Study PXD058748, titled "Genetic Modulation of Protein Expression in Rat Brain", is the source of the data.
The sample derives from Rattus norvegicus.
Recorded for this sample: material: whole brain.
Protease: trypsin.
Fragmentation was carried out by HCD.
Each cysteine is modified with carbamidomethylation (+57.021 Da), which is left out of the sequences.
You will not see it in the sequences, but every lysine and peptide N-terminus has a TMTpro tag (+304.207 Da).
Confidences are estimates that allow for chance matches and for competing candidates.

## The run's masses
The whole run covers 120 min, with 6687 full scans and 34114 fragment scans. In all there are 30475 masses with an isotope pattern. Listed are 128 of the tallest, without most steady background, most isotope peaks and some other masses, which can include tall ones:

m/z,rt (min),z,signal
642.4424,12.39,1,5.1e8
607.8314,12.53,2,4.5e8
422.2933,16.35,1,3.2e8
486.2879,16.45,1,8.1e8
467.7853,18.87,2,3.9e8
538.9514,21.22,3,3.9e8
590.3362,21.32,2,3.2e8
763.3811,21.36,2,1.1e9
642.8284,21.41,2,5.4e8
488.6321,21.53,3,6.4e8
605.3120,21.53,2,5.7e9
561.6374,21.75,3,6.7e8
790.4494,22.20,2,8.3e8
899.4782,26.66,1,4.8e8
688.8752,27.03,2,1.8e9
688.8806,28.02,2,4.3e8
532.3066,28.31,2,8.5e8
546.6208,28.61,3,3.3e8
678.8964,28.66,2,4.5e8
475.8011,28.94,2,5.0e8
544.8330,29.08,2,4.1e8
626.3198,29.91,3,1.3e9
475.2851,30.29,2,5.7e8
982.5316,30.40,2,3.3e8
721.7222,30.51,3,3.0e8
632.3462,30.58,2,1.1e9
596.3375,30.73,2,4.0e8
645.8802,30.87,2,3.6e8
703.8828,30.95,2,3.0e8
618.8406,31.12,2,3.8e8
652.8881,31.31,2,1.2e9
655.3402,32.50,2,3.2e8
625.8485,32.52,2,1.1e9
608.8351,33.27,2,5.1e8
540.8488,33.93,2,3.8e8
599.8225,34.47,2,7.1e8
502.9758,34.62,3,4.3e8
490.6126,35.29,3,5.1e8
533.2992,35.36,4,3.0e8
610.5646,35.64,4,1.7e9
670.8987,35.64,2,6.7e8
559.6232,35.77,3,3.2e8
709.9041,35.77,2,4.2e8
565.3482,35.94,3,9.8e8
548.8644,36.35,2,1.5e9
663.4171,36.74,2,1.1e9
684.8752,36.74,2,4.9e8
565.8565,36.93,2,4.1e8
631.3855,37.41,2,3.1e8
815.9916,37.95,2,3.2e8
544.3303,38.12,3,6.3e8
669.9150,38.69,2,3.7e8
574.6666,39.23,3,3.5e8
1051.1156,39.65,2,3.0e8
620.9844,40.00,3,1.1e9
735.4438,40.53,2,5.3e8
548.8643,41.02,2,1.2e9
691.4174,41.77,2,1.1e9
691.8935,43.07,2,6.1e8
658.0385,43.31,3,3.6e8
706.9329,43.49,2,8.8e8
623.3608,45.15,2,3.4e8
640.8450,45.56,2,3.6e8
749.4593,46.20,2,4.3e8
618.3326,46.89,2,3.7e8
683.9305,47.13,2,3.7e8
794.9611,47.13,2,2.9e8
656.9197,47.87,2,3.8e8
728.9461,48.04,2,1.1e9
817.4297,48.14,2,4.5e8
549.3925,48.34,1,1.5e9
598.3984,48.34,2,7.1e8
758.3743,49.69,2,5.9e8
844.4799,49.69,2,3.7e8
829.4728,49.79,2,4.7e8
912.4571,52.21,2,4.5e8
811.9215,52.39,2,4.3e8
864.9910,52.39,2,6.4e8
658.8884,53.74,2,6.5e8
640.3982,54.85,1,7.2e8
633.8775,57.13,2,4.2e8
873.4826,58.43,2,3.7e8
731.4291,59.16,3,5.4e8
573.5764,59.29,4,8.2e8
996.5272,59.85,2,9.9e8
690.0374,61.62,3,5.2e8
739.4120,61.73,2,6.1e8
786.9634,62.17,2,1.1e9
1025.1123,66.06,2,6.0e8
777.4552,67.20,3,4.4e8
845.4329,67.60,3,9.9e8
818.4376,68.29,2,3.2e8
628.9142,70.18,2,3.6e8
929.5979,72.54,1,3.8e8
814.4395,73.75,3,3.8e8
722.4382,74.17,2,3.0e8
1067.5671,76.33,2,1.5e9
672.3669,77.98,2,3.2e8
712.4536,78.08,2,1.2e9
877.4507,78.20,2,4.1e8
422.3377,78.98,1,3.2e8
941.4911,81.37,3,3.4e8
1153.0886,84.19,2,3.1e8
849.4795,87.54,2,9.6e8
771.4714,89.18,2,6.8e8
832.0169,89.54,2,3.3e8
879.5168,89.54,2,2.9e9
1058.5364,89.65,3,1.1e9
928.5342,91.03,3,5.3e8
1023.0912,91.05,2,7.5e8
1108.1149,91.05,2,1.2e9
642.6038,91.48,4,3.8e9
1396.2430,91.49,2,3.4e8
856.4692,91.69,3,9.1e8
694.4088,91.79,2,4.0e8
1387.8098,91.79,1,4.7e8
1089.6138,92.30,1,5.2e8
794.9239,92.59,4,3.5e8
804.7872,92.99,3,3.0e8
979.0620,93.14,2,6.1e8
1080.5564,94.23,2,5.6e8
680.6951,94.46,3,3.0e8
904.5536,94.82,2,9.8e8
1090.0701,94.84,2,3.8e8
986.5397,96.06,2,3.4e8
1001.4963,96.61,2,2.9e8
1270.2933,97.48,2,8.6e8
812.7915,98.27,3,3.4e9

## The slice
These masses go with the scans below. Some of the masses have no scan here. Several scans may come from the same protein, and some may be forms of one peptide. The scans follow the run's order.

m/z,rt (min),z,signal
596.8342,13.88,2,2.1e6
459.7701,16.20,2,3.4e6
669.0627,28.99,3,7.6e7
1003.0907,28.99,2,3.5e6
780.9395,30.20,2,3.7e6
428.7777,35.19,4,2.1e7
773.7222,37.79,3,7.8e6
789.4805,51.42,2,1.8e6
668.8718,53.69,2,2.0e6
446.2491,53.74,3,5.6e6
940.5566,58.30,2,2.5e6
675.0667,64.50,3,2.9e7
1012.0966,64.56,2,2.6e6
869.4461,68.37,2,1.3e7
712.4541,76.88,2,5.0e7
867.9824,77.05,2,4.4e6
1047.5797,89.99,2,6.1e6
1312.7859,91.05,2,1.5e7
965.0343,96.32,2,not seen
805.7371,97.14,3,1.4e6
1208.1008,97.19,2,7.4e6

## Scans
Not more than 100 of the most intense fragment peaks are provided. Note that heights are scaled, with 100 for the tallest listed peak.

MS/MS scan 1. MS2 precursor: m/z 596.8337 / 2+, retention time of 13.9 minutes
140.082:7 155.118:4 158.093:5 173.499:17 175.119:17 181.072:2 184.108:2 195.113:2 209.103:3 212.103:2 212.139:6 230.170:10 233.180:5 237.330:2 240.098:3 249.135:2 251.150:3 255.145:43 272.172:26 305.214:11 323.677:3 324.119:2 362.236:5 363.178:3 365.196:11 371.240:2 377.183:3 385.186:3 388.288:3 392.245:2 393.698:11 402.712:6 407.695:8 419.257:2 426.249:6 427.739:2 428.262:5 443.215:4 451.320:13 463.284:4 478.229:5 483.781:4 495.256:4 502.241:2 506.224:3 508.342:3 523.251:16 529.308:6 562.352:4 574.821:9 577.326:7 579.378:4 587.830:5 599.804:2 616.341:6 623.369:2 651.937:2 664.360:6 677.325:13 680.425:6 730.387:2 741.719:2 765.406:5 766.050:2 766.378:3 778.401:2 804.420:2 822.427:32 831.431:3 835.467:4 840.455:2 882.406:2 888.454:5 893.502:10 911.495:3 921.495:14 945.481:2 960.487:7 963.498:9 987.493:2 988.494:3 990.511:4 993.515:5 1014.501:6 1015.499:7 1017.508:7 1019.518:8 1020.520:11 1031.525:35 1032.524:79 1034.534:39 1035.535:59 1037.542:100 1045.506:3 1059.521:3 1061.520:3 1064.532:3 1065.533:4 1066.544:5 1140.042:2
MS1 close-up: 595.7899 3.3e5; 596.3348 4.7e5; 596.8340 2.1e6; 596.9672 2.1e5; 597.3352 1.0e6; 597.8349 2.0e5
Annotated peaks:
175.12,y1
272.17,y2
371.24,y3
428.26,y4
529.31,y5
616.34,y6
730.39,y7
831.43,y8
362.24,b1
463.28,b2
577.33,b3
664.36,b4
765.41,b5
822.43,b6
921.50,b7
158.09,y1-NH3
255.15,y2-NH3
804.42,b6-H2O
893.50,a7
587.83,prec-H2O²⁺
305.21,whole tag
What it could be:
  GTNSTGVPR	almost certain, 99%
From: Synaptic vesicle 2-related protein (Svop, Q9Z2I7)

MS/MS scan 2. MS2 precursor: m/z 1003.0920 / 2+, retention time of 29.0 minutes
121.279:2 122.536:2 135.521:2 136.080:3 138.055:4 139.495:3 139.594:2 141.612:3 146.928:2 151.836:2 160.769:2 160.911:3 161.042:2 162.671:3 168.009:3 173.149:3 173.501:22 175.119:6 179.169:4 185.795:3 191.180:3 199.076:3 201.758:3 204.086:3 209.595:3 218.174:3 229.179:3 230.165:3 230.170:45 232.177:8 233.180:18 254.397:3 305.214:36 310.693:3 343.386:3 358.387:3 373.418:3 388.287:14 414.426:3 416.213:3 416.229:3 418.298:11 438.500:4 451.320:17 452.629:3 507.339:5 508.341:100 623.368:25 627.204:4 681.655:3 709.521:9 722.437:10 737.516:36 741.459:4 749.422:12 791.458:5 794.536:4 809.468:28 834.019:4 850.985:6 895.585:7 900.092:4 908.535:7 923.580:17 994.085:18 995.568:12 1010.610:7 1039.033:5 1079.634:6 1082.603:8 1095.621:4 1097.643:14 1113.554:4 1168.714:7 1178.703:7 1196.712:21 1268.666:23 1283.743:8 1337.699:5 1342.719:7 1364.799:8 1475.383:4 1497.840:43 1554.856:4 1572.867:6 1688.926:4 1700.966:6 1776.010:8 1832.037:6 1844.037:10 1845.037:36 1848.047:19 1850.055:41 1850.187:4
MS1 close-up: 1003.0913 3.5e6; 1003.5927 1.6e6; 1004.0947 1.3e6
Annotated peaks:
451.32,y1
508.34,y2
623.37,y3
722.44,y4
809.47,y5
908.54,y6
995.57,y7
1082.60,y8
1268.67,y10
737.52,b1
794.54,b2
923.58,b3
1010.61,b4
1097.64,b5
1196.71,b6
1283.74,b7
1497.84,b9
749.42,b9²⁺
1554.86,b10
791.46,y5-H2O
1079.63,b5-H2O
1178.70,b6-H2O
1364.80,b8-H2O
709.52,a1
895.59,a3
1168.71,a6
994.09,prec-H2O²⁺
305.21,whole tag
What it could be:
  KGESSVSVDGK	almost certain, 99%
From: AP-3 complex subunit delta-1 (Ap3d1, F7F0K5)

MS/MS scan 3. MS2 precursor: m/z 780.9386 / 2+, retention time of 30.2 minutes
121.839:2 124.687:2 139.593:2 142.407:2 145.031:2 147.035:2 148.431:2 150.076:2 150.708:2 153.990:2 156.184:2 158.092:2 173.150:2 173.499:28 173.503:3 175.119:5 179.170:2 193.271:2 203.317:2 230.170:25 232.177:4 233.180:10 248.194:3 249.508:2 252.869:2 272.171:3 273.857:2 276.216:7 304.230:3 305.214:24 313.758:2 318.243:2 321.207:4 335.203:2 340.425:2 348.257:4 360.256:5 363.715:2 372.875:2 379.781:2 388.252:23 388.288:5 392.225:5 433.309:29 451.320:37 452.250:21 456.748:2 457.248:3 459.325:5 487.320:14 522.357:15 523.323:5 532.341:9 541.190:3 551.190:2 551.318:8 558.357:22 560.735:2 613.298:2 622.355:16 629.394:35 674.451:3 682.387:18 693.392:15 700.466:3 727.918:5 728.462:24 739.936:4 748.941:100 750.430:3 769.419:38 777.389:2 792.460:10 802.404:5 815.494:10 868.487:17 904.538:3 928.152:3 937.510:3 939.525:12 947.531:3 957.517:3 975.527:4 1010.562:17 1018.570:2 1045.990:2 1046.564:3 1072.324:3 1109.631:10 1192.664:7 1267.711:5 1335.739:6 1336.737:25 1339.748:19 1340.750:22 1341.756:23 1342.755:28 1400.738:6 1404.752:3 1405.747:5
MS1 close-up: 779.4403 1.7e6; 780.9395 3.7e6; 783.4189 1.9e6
Annotated peaks:
451.32,y1
522.36,y2
682.39,y3
769.42,y4
868.49,y5
939.53,y6
1010.56,y7
1109.63,y8
452.25,b1
551.32,b2
622.36,b3
693.39,b4
792.46,b5
433.31,y1-H2O
487.32,b2-CH4SO
558.36,b3-CH4SO
629.39,b4-CH4SO
728.46,b5-CH4SO
815.49,b6-CH4SO
975.53,b7-CH4SO
1046.56,b8-CH4SO
523.32,a2
748.94,prec-CH4SO²⁺
305.21,whole tag
What it could be:
  M(ox)VAAVSCAK	almost certain, 99%
From: Methylcrotonoyl-CoA carboxylase beta chain, mitochondrial (Mccc2, Q5XIT9)

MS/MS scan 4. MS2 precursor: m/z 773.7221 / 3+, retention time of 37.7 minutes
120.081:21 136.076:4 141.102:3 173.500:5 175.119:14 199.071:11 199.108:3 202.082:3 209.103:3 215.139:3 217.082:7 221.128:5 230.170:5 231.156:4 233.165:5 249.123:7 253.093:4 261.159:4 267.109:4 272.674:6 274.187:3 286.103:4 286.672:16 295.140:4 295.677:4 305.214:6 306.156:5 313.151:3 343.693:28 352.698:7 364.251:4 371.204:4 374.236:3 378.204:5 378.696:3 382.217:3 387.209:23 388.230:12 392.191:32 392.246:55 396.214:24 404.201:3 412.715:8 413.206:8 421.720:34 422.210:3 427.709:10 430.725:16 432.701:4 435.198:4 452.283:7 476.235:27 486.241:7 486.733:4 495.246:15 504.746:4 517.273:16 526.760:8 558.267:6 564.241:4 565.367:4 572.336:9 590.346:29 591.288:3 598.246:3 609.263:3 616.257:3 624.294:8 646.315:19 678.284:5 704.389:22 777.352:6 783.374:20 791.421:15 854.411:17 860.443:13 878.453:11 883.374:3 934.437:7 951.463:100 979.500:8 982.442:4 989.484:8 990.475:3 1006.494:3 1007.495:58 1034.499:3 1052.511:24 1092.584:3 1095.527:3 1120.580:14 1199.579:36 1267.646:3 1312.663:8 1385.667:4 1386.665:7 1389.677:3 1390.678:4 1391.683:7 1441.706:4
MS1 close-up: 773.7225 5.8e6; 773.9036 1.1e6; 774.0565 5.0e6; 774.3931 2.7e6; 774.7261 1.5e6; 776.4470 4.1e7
Annotated peaks:
175.12,y1
274.19,y2
388.23,y3
517.27,y4
646.32,y5
783.37,y6
392.19,y6²⁺
854.41,y7
427.71,y7²⁺
951.46,y8
476.24,y8²⁺
1052.51,y9
526.76,y9²⁺
1199.58,y10
1312.66,y11
1441.71,y12
392.25,b1
590.35,b3
704.39,b4
791.42,b5
878.45,b6
1007.50,b7
1120.58,b8
1267.65,b9
371.20,y3-NH3
934.44,y8-NH3
1034.50,y9-H2O
591.29,y10-H2O²⁺
572.34,b3-H2O
860.44,b6-H2O
989.48,b7-H2O
990.48,b7-NH3
364.25,a1
979.50,a7
1092.58,a8
199.07,SE-H2O internal
199.11,PT internal
202.08,NS internal
209.10,AH internal
217.08,SE internal
221.13,FT-CO internal
233.17,IF-CO internal
249.12,FT internal
261.16,IF internal
267.11,HE internal
295.14,PTN-H2O internal
306.16,PAH internal
313.15,PTN internal
435.20,PAHE internal
564.24,PAHEE internal
616.26,PTNSSE internal
678.28,PAHEEN internal
120.08,immonium F
305.21,whole tag
What it could be:
  SPTNSSEIFTPAHEENVR	almost certain, 99%
From: Mapk-regulated corepressor-interacting protein 1 (Mcrip1, B0BN72)

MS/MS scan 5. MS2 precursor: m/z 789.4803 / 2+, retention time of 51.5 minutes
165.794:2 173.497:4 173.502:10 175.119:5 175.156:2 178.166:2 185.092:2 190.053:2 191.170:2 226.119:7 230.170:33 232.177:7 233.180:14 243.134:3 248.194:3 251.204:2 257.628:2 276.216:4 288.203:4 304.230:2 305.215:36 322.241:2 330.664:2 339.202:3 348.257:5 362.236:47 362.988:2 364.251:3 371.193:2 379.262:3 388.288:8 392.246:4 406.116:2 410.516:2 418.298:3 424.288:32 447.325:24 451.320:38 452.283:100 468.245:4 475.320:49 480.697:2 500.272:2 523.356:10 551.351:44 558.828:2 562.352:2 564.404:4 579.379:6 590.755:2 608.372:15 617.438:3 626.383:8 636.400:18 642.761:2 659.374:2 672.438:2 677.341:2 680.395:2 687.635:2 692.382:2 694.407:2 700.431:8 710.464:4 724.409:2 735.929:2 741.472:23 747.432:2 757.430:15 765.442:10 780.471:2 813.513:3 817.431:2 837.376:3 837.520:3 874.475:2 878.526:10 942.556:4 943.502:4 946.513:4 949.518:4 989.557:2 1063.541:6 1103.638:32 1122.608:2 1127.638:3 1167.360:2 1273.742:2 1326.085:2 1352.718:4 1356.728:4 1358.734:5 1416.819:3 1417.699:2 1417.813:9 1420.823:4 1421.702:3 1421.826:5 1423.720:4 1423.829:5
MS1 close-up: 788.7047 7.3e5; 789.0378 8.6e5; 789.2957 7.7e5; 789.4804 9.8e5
Annotated peaks:
451.32,y1
579.38,y2
636.40,y3
765.44,y4
878.53,y5
1103.64,y7
362.24,b1
475.32,b2
700.43,b4
813.51,b5
942.56,b6
1127.64,b8
562.35,y2-NH3
747.43,y4-H2O
989.56,y6-NH3
447.33,a2
672.44,a4
780.47,prec-H2O²⁺
339.20,IPQ internal
371.19,QLE internal
468.25,PQLE internal
305.22,whole tag
What it could be:
  GIPQLEGQK	almost certain, 99%
From: E3 ubiquitin-protein ligase (Ubr1, D5MTG9)

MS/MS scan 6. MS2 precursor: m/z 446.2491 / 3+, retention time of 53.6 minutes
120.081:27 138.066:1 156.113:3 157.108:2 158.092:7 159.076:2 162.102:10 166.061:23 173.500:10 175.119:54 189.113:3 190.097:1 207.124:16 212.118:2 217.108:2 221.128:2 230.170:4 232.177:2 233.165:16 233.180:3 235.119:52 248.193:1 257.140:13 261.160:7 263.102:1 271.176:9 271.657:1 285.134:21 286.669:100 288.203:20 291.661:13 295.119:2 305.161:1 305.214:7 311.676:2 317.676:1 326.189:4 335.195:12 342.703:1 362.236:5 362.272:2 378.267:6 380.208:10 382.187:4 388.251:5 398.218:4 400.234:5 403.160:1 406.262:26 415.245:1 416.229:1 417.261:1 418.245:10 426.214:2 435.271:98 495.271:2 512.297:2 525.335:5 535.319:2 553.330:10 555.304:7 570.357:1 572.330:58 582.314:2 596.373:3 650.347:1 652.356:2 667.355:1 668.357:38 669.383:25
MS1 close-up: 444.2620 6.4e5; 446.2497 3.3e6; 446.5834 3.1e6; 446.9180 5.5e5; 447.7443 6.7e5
Annotated peaks:
175.12,y1
288.20,y2
435.27,y3
572.33,y4
286.67,y4²⁺
669.38,y5
335.20,y5²⁺
406.26,b1
553.33,b2
668.36,b3
157.11,y1-H2O
158.09,y1-NH3
271.18,y2-NH3
417.26,y3-H2O
418.25,y3-NH3
555.30,y4-NH3
652.36,y5-NH3
535.32,b2-H2O
650.35,b3-H2O
378.27,a1
525.34,a2
207.12,PH-CO internal
233.17,FL-CO internal
235.12,PH internal
257.14,HF-CO internal
261.16,FL internal
263.10,FD internal
285.13,HF internal
382.19,PHF internal
398.22,HFL internal
495.27,PHFL internal
120.08,immonium F
305.21,whole tag
What it could be:
  TFDPHFLR	almost certain, 99%
From: Myelin-oligodendrocyte glycoprotein (Mog, Q63345)

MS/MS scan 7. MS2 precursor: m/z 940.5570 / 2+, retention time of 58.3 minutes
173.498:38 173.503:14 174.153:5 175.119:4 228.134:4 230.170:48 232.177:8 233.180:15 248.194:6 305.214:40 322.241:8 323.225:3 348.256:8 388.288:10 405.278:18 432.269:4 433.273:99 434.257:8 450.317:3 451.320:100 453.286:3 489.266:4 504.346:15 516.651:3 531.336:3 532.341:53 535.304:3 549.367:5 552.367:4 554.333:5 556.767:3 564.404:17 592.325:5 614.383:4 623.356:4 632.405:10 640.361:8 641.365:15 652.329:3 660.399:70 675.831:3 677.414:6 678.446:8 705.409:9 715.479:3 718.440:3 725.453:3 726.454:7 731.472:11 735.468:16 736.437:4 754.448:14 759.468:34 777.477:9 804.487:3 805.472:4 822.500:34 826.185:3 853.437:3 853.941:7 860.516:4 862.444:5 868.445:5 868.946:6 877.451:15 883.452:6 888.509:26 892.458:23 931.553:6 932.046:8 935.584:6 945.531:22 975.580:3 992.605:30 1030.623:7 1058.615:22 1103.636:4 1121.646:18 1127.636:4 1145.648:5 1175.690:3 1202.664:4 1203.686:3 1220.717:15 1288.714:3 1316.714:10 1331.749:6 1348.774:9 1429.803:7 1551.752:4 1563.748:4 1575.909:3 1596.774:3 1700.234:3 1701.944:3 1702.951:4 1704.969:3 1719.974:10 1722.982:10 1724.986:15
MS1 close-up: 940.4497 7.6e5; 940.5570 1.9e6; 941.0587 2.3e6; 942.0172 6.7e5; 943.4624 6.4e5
Annotated peaks:
451.32,y1
564.40,y2
678.45,y3
735.47,y4
822.50,y5
935.58,y6
992.61,y7
1121.65,y8
1220.72,y9
1348.77,y10
433.27,b1
532.34,b2
660.40,b3
759.47,b4
888.51,b5
945.53,b6
1058.62,b7
1145.65,b8
1202.66,b9
1316.71,b10
1429.80,b11
718.44,y4-NH3
804.49,y5-H2O
805.47,y5-NH3
975.58,y7-NH3
1103.64,y8-H2O
1203.69,y9-NH3
1331.75,y10-NH3
1127.64,b8-H2O
405.28,a1
504.35,a2
632.41,a3
731.47,a4
860.52,a5
1030.62,a7
1288.71,a10
931.55,prec-H2O²⁺
932.05,prec-NH3²⁺
228.13,VQ internal
305.21,whole tag
What it could be:
  QVQVEGLSGNIK	almost certain, 99%
From: Glutamate receptor 2 (Gria2, P19491)

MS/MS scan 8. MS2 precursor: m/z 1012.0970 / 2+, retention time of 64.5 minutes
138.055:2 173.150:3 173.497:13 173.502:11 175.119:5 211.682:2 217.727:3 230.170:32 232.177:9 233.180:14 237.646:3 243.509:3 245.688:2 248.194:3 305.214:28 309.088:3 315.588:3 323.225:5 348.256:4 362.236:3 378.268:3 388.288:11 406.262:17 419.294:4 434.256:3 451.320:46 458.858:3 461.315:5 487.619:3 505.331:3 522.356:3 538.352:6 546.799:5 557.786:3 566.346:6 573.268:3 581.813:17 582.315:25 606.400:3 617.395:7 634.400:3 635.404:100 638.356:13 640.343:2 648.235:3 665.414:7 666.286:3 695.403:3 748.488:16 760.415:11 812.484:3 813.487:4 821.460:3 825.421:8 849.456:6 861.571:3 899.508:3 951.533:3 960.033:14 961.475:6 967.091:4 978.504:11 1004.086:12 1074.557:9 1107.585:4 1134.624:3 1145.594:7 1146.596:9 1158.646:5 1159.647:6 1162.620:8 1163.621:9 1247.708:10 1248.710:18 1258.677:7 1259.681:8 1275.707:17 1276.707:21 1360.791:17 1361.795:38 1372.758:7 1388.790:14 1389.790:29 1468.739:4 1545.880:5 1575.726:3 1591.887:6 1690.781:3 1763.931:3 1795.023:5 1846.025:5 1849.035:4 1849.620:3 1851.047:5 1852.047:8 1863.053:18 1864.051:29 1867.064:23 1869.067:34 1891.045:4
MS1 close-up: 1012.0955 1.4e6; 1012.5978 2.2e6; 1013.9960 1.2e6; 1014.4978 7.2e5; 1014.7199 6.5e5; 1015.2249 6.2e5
Annotated peaks:
451.32,y1
538.35,y2
635.40,y3
748.49,y4
861.57,y5
461.32,b1
849.46,b4
978.50,b5
1162.62,b7
581.81,b7²⁺
1275.71,b8
638.36,b8²⁺
1388.79,b9
617.40,y3-H2O
961.48,b5-NH3
1074.56,b6-NH3
1145.59,b7-NH3
1258.68,b8-NH3
821.46,a4
1134.62,a7
1247.71,a8
1360.79,a9
305.21,whole tag
1146.60,b7-NH3 iso1
1163.62,b7 iso1
1259.68,b8-NH3 iso1
1276.71,b8 iso1
What it could be:
  RVCEEIAIIPSK	almost certain, 99%
From: Small ribosomal subunit protein eS17 (Rps17, P04644)

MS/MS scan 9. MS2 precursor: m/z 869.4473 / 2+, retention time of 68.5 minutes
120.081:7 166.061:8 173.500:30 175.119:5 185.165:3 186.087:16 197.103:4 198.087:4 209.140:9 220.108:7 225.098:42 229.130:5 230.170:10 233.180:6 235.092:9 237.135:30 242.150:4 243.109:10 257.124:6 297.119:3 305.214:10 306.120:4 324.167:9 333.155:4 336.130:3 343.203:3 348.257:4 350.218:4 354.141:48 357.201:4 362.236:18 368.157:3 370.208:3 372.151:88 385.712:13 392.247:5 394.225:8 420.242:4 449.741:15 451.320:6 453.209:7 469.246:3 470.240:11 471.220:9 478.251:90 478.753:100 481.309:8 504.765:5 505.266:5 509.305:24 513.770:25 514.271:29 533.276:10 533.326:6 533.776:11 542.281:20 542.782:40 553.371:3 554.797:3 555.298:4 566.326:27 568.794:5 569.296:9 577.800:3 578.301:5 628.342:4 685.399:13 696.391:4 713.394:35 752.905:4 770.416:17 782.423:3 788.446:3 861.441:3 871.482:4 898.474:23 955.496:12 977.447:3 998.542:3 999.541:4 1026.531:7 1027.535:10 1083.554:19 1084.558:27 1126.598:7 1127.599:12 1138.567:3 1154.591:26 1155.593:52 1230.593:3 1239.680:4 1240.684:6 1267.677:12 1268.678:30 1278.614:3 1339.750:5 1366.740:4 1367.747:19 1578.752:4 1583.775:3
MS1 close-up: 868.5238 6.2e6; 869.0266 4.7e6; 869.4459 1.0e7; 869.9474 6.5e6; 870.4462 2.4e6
Annotated peaks:
235.09,y2
372.15,y3
471.22,y4
362.24,b1
509.31,b2
566.33,b3
713.39,b4
770.42,b5
898.47,b6
955.50,b7
1026.53,b8
1083.55,b9
1154.59,b10
1267.68,b11
1366.74,b12
354.14,y3-H2O
453.21,y4-H2O
481.31,a2
685.40,a4
998.54,a8
1126.60,a10
1239.68,a11
186.09,GAG internal
242.15,GAL internal
243.11,GQG internal
257.12,QGA internal
324.17,VHS internal
333.16,FGQ internal
350.22,LVH internal
120.08,immonium F
305.21,whole tag
1240.68,a11 iso1
What it could be:
  GFGFGQGAGALVHSE	almost certain, 99%
From: Cysteine and glycine-rich protein 1 (Csrp1, P47875)

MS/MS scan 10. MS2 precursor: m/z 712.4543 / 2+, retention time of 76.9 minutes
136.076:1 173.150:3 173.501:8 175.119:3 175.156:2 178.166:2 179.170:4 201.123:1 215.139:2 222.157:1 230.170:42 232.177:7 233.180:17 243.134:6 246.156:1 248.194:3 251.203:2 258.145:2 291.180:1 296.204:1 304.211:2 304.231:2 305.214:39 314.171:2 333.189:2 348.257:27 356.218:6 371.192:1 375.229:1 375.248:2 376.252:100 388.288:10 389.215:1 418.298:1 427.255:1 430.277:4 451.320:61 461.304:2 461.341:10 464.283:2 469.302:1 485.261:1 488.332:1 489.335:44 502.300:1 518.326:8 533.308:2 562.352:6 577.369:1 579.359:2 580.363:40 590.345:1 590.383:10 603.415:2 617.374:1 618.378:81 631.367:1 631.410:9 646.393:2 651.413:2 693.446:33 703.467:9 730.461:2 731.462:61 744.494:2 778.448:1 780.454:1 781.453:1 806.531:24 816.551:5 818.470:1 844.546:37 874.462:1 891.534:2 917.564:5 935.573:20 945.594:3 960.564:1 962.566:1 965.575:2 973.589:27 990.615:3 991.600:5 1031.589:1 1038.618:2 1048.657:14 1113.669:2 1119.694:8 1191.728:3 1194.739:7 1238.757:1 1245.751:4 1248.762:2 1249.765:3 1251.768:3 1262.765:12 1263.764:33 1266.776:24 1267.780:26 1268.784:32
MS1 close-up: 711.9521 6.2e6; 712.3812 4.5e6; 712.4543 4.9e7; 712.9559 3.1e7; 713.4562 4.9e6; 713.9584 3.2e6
Annotated peaks:
451.32,y1
580.36,y2
693.45,y3
806.53,y4
935.57,y5
1048.66,y6
376.25,b1
489.34,b2
618.38,b3
731.46,b4
844.55,b5
973.59,b6
562.35,y2-H2O
917.56,y5-H2O
348.26,a1
461.34,a2
590.38,a3
703.47,a4
816.55,a5
945.59,a6
215.14,IE-CO internal
243.13,IE internal
356.22,IEL internal
469.30,IELL internal
485.26,ELLE internal
305.21,whole tag
What it could be:
  AIELLEK	highly likely, 85%
  ALELLEK	less likely, 10%
The sequence fits with Ile and with Leu.
From: Protein lin-7 homolog A (Lin7a, Q9Z250) (or a close relative)
Likely interfering peptide: GVGIISEGNETVEDIAAR (3+, m/z 712.05): y1 175.12, y2 246.16, y4 430.28, b2 461.30, b3 518.33, b4 631.41, b5 744.49, y8 874.46, b7 960.56

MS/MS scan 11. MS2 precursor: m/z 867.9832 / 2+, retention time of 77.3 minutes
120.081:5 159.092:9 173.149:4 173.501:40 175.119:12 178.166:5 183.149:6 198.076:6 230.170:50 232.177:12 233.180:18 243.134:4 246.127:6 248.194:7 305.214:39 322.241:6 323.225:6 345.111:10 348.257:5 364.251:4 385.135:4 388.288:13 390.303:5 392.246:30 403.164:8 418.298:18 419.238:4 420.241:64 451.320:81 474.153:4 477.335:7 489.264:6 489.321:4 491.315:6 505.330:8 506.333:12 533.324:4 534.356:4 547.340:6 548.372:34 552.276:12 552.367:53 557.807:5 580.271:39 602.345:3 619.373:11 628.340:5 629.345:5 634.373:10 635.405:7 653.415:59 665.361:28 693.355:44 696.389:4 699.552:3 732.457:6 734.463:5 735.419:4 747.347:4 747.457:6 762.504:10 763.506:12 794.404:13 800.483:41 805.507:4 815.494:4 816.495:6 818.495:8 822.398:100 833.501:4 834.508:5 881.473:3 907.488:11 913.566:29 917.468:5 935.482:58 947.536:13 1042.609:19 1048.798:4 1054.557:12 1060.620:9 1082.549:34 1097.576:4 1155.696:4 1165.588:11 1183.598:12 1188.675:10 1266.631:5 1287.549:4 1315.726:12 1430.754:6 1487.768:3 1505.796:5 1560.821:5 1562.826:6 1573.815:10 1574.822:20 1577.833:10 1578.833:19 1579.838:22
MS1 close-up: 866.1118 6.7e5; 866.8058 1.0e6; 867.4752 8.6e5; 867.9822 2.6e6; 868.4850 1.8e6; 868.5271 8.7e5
Annotated peaks:
451.32,y1
552.37,y2
653.42,y3
800.48,y4
913.57,y5
1042.61,y6
1155.70,y7
1315.73,y8
420.24,b1
580.27,b2
693.36,b3
822.40,b4
935.48,b5
1082.55,b6
1183.60,b7
534.36,y2-H2O
635.41,y3-H2O
917.47,b5-H2O
1165.59,b7-H2O
1266.63,b8-H2O
392.25,a1
552.28,a2
665.36,a3
794.40,a4
907.49,a5
1054.56,a6
243.13,IE internal
403.16,CIE internal
120.08,immonium F
305.21,whole tag
What it could be:
  DCIELFTTK	almost certain, 99%
From: Ubiquitin carboxyl-terminal hydrolase 15 (Usp15, Q9R085)

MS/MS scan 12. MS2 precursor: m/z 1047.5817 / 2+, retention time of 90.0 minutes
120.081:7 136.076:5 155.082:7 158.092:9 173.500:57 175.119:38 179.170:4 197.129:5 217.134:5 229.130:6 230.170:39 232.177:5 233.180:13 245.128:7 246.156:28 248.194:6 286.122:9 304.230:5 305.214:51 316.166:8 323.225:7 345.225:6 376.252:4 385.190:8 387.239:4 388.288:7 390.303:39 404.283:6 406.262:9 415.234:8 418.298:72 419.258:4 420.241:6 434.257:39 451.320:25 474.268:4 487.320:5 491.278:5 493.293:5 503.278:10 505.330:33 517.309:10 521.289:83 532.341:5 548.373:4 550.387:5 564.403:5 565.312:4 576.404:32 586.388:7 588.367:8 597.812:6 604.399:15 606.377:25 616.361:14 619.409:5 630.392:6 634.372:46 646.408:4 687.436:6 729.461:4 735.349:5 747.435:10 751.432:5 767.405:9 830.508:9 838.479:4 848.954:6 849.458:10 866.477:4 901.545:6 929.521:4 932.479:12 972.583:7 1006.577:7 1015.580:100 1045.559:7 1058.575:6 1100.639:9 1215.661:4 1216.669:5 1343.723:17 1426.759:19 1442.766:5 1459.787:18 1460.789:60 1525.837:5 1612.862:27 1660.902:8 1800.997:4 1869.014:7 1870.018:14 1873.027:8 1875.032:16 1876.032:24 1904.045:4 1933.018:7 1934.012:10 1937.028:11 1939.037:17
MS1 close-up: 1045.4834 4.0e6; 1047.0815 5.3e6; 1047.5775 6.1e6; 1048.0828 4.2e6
Annotated peaks:
175.12,y1
246.16,y2
345.23,y3
517.31,y5
630.39,y6
729.46,y7
830.51,y8
901.55,y9
972.58,y10
1100.64,y11
1343.72,y14
418.30,b1
505.33,b2
604.40,b3
751.43,b4
158.09,y1-NH3
229.13,y2-NH3
1426.76,y15-CH4SO
1525.84,y16-CH4SO
1612.86,y17-CH4SO
487.32,b2-H2O
586.39,b3-H2O
687.44,b4-CH4SO
1058.58,b8-CH4SO
390.30,a1
576.40,a3
1015.58,prec-CH4SO²⁺
305.21,whole tag
What it could be:
  ISVM(ox)GGEQAATVLATVAR	almost certain, 99%
From: Methylcrotonoyl-CoA carboxylase beta chain, mitochondrial (Mccc2, Q5XIT9)
Likely interfering peptide: ESIPFAVIGSNTVVEAR (2+, m/z 1047.08): y4 474.27, b2 521.29, b3 634.37, y9 932.48, y10 1045.56, y12 1215.66, y14 1459.79

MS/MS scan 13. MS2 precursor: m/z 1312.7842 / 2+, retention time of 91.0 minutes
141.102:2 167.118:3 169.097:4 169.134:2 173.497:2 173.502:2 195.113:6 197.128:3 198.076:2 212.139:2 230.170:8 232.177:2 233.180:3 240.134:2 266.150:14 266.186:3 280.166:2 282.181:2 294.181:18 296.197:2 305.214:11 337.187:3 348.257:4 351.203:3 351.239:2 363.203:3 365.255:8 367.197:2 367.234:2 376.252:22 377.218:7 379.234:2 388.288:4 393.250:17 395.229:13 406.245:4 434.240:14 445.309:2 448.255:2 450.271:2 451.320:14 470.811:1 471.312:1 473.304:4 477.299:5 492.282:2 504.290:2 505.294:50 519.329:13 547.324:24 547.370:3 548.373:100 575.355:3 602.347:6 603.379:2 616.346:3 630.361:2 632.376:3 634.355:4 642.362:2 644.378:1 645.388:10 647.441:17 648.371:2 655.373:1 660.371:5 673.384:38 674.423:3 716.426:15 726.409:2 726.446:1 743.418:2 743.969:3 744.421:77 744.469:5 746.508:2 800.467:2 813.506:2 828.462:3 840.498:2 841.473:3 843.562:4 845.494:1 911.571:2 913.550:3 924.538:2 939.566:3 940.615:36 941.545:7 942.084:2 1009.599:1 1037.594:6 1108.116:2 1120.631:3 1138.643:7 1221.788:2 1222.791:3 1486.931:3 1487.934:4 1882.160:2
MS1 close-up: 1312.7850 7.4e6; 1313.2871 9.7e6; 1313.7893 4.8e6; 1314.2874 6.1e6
Annotated peaks:
451.32,y1
548.37,y2
647.44,y3
746.51,y4
843.56,y5
940.62,y6
1221.79,y9
1486.93,y12
743.97,y12²⁺
376.25,b1
505.29,b2
602.35,b3
673.38,b4
744.42,b5
841.47,b6
1037.59,b8
1138.64,b9
655.37,b4-H2O
726.41,b5-H2O
1120.63,b9-H2O
348.26,a1
477.30,a2
645.39,a4
716.43,a5
1009.60,a8
141.10,PA-CO internal
167.12,PP-CO internal
169.10,PA internal
169.13,PV-CO internal
195.11,PP internal
197.13,PV internal
240.13,PAA internal
266.15,APP internal
282.18,PAL internal
294.18,PPV internal
296.20,PVV internal
337.19,PAAP internal
363.20,PPAP internal
367.20,TPPA internal
379.23,PALP internal
393.25,PPVV internal
395.23,PPVT internal
434.24,PAAPP internal
450.27,PAPAL internal
492.28,PPVTP internal
547.32,PPAPAL internal
575.36,PALPPV internal
305.21,whole tag
744.47,y12²⁺ iso1
1222.79,y9 iso1
1487.93,y12 iso1
What it could be:
  AEPAAPPVTPPAPALPPVVPK	almost certain, 99%
From: Protein PRRC2A (Prrc2a, Q6MG48)

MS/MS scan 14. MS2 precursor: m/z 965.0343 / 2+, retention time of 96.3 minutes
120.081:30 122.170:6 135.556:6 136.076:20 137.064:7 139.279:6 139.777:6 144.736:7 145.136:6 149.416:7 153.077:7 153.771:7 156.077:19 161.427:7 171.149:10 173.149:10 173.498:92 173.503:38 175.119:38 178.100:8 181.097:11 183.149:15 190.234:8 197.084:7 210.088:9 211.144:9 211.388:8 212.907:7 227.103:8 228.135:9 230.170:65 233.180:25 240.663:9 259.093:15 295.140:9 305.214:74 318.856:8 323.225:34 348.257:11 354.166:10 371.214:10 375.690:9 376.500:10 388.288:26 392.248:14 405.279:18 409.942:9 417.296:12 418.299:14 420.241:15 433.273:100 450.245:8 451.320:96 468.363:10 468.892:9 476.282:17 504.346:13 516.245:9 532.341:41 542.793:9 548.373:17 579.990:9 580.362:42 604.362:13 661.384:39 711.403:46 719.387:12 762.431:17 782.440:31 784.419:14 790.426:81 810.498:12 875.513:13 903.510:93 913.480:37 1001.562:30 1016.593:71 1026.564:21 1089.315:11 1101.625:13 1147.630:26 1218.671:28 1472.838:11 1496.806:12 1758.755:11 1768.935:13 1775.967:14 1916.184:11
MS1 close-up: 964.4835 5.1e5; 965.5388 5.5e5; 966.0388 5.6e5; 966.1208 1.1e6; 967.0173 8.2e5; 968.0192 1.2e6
Annotated peaks:
451.32,y1
580.36,y2
711.40,y3
782.44,y4
913.48,y5
1026.56,y6
1496.81,y10
433.27,b1
532.34,b2
661.38,b3
790.43,b4
903.51,b5
1016.59,b6
1147.63,b7
1218.67,b8
405.28,a1
504.35,a2
762.43,a4
875.51,a5
259.09,EE internal
305.21,whole tag
What it could be:
  QVEELLMAMEK	almost certain, 99%
From: ELKS/Rab6-interacting/CAST family member 1 (Erc1, Q811U3)

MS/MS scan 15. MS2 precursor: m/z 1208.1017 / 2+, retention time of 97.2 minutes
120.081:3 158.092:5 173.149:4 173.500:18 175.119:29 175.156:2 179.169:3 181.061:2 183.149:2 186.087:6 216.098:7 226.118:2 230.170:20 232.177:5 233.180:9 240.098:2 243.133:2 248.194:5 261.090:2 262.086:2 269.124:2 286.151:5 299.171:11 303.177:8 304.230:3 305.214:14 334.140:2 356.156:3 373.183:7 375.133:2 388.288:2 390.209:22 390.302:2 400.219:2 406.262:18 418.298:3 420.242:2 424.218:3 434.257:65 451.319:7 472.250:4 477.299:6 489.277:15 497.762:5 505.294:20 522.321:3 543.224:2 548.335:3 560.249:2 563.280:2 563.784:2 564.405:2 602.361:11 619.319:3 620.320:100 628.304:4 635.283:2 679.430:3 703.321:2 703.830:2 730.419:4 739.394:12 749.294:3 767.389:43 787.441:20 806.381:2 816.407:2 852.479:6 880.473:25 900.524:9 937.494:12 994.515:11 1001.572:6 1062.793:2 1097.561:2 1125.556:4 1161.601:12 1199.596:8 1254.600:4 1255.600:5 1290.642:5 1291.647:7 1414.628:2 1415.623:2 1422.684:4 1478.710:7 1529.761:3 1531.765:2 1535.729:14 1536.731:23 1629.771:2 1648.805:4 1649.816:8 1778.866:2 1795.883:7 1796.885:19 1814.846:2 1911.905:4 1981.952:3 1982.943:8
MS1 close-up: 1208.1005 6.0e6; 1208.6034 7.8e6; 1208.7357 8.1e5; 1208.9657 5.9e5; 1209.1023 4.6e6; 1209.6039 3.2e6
Annotated peaks:
175.12,y1
303.18,y2
390.21,y3
489.28,y4
602.36,y5
730.42,y6
787.44,y7
900.52,y8
1001.57,y9
1161.60,y10
1290.64,y11
1478.71,y13
1535.73,y14
1648.81,y15
1795.88,y16
1981.95,y18
434.26,b1
505.29,b2
620.32,b3
767.39,b4
880.47,b5
937.49,b6
994.52,b7
1125.56,b8
1254.60,b9
1414.63,b10
158.09,y1-NH3
286.15,y2-NH3
373.18,y3-NH3
472.25,y4-NH3
1778.87,y16-NH3
406.26,a1
477.30,a2
739.39,a4
852.48,a5
1097.56,a8
1199.60,prec-NH3²⁺
186.09,GQ internal
216.10,SQ internal
261.09,ME internal
262.09,CT internal
299.17,LGQ internal
334.14,ADF internal
375.13,GGME internal
400.22,TLGQ internal
120.08,immonium F
305.21,whole tag
1255.60,b9 iso1
1291.65,y11 iso1
1415.62,b10 iso1
1536.73,y14 iso1
What it could be:
  EADFLGGMECTLGQIVSQR	almost certain, 99%
From: Copine 4 (Cpne4, A0ABK0LVU1)

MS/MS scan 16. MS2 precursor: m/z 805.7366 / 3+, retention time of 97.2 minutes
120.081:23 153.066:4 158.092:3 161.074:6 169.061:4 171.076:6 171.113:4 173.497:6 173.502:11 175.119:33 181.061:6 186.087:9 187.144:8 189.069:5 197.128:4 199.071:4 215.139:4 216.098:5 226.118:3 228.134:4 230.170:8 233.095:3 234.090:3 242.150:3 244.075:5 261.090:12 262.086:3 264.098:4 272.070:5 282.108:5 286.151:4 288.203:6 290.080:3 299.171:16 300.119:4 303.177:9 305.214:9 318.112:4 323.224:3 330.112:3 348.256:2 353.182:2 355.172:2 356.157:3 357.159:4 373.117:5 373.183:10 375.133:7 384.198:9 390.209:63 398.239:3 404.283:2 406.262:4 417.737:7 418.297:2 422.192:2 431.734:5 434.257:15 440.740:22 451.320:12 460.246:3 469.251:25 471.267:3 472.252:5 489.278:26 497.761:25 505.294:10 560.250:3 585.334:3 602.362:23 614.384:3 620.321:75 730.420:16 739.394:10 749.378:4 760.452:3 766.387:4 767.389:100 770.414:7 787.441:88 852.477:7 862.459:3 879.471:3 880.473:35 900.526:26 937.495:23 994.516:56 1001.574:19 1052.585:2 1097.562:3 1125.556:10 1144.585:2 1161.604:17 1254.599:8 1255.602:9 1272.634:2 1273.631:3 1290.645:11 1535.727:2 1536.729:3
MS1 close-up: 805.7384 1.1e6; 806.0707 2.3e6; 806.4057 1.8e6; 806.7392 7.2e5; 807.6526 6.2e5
The same neutral mass as scan 15, at another charge and at about the same time. Shared peaks include that scan's y5, y6, y7, y8, y9, y10, y11 and y14.
Annotated peaks:
175.12,y1
303.18,y2
390.21,y3
489.28,y4
602.36,y5
730.42,y6
787.44,y7
900.53,y8
1001.57,y9
1161.60,y10
1290.65,y11
1535.73,y14
434.26,b1
505.29,b2
620.32,b3
767.39,b4
880.47,b5
937.50,b6
994.52,b7
1125.56,b8
1254.60,b9
158.09,y1-NH3
286.15,y2-NH3
373.18,y3-NH3
471.27,y4-H2O
472.25,y4-NH3
585.33,y5-NH3
770.41,y7-NH3
1144.59,y10-NH3
1272.63,y11-H2O
1273.63,y11-NH3
749.38,b4-H2O
862.46,b5-H2O
406.26,a1
739.39,a4
852.48,a5
1097.56,a8
161.07,GM-CO internal
171.11,LG internal
186.09,GQ internal
187.14,TL-CO internal
189.07,GM internal
197.13,TL-H2O internal
215.14,TL internal
216.10,SQ internal
228.13,LGG internal
233.10,ME-CO internal
234.09,CT-CO internal
242.15,QI internal
244.08,CT-H2O internal
261.09,ME internal
262.09,CT internal
272.07,EC-H2O internal
290.08,EC internal
299.17,LGQ internal
318.11,GME internal
375.13,GGME internal
398.24,GQIV internal
120.08,immonium F
305.21,whole tag
1255.60,b9 iso1
1536.73,y14 iso1
What it could be:
  EADFLGGMECTLGQIVSQR	almost certain, 99%
From: Copine 4 (Cpne4, A0ABK0LVU1)

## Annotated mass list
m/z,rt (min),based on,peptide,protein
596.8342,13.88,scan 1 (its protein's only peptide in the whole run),GTNSTGVPR,Svop (rests on one peptide)
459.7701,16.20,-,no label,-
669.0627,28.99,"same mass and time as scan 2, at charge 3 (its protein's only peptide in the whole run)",KGESSVSVDGK,Ap3d1 (rests on one peptide)
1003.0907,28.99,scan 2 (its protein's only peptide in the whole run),KGESSVSVDGK,Ap3d1 (rests on one peptide)
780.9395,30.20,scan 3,M(ox)VAAVSCAK,Mccc2
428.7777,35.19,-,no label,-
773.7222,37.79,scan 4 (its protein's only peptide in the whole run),SPTNSSEIFTPAHEENVR,Mcrip1 (rests on one peptide)
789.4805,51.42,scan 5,GIPQLEGQK,Ubr1
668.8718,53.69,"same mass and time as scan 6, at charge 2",TFDPHFLR,Mog
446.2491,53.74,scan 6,TFDPHFLR,Mog
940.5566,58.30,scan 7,QVQVEGLSGNIK,Gria2
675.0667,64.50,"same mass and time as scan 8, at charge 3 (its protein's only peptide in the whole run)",RVCEEIAIIPSK,Rps17 (rests on one peptide)
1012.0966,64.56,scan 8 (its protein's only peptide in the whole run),RVCEEIAIIPSK,Rps17 (rests on one peptide)
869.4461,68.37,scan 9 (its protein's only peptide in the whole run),GFGFGQGAGALVHSE,Csrp1 (rests on one peptide)
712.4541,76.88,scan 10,AIELLEK,Lin7a (or a close relative)
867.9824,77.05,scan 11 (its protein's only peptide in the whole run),DCIELFTTK,Usp15 (rests on one peptide)
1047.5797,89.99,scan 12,ISVM(ox)GGEQAATVLATVAR,Mccc2
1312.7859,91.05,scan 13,AEPAAPPVTPPAPALPPVVPK,Prrc2a
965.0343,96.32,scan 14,QVEELLMAMEK,Erc1
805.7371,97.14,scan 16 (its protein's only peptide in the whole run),EADFLGGMECTLGQIVSQR,Cpne4 (rests on one peptide)
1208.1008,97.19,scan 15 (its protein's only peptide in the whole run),EADFLGGMECTLGQIVSQR,Cpne4 (rests on one peptide)

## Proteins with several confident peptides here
- Scans 3 and 12: 2 peptides of Methylcrotonoyl-CoA carboxylase beta chain, mitochondrial (Mccc2, Q5XIT9). These scans cover residues 425-433 and 470-487 of its 563 residues.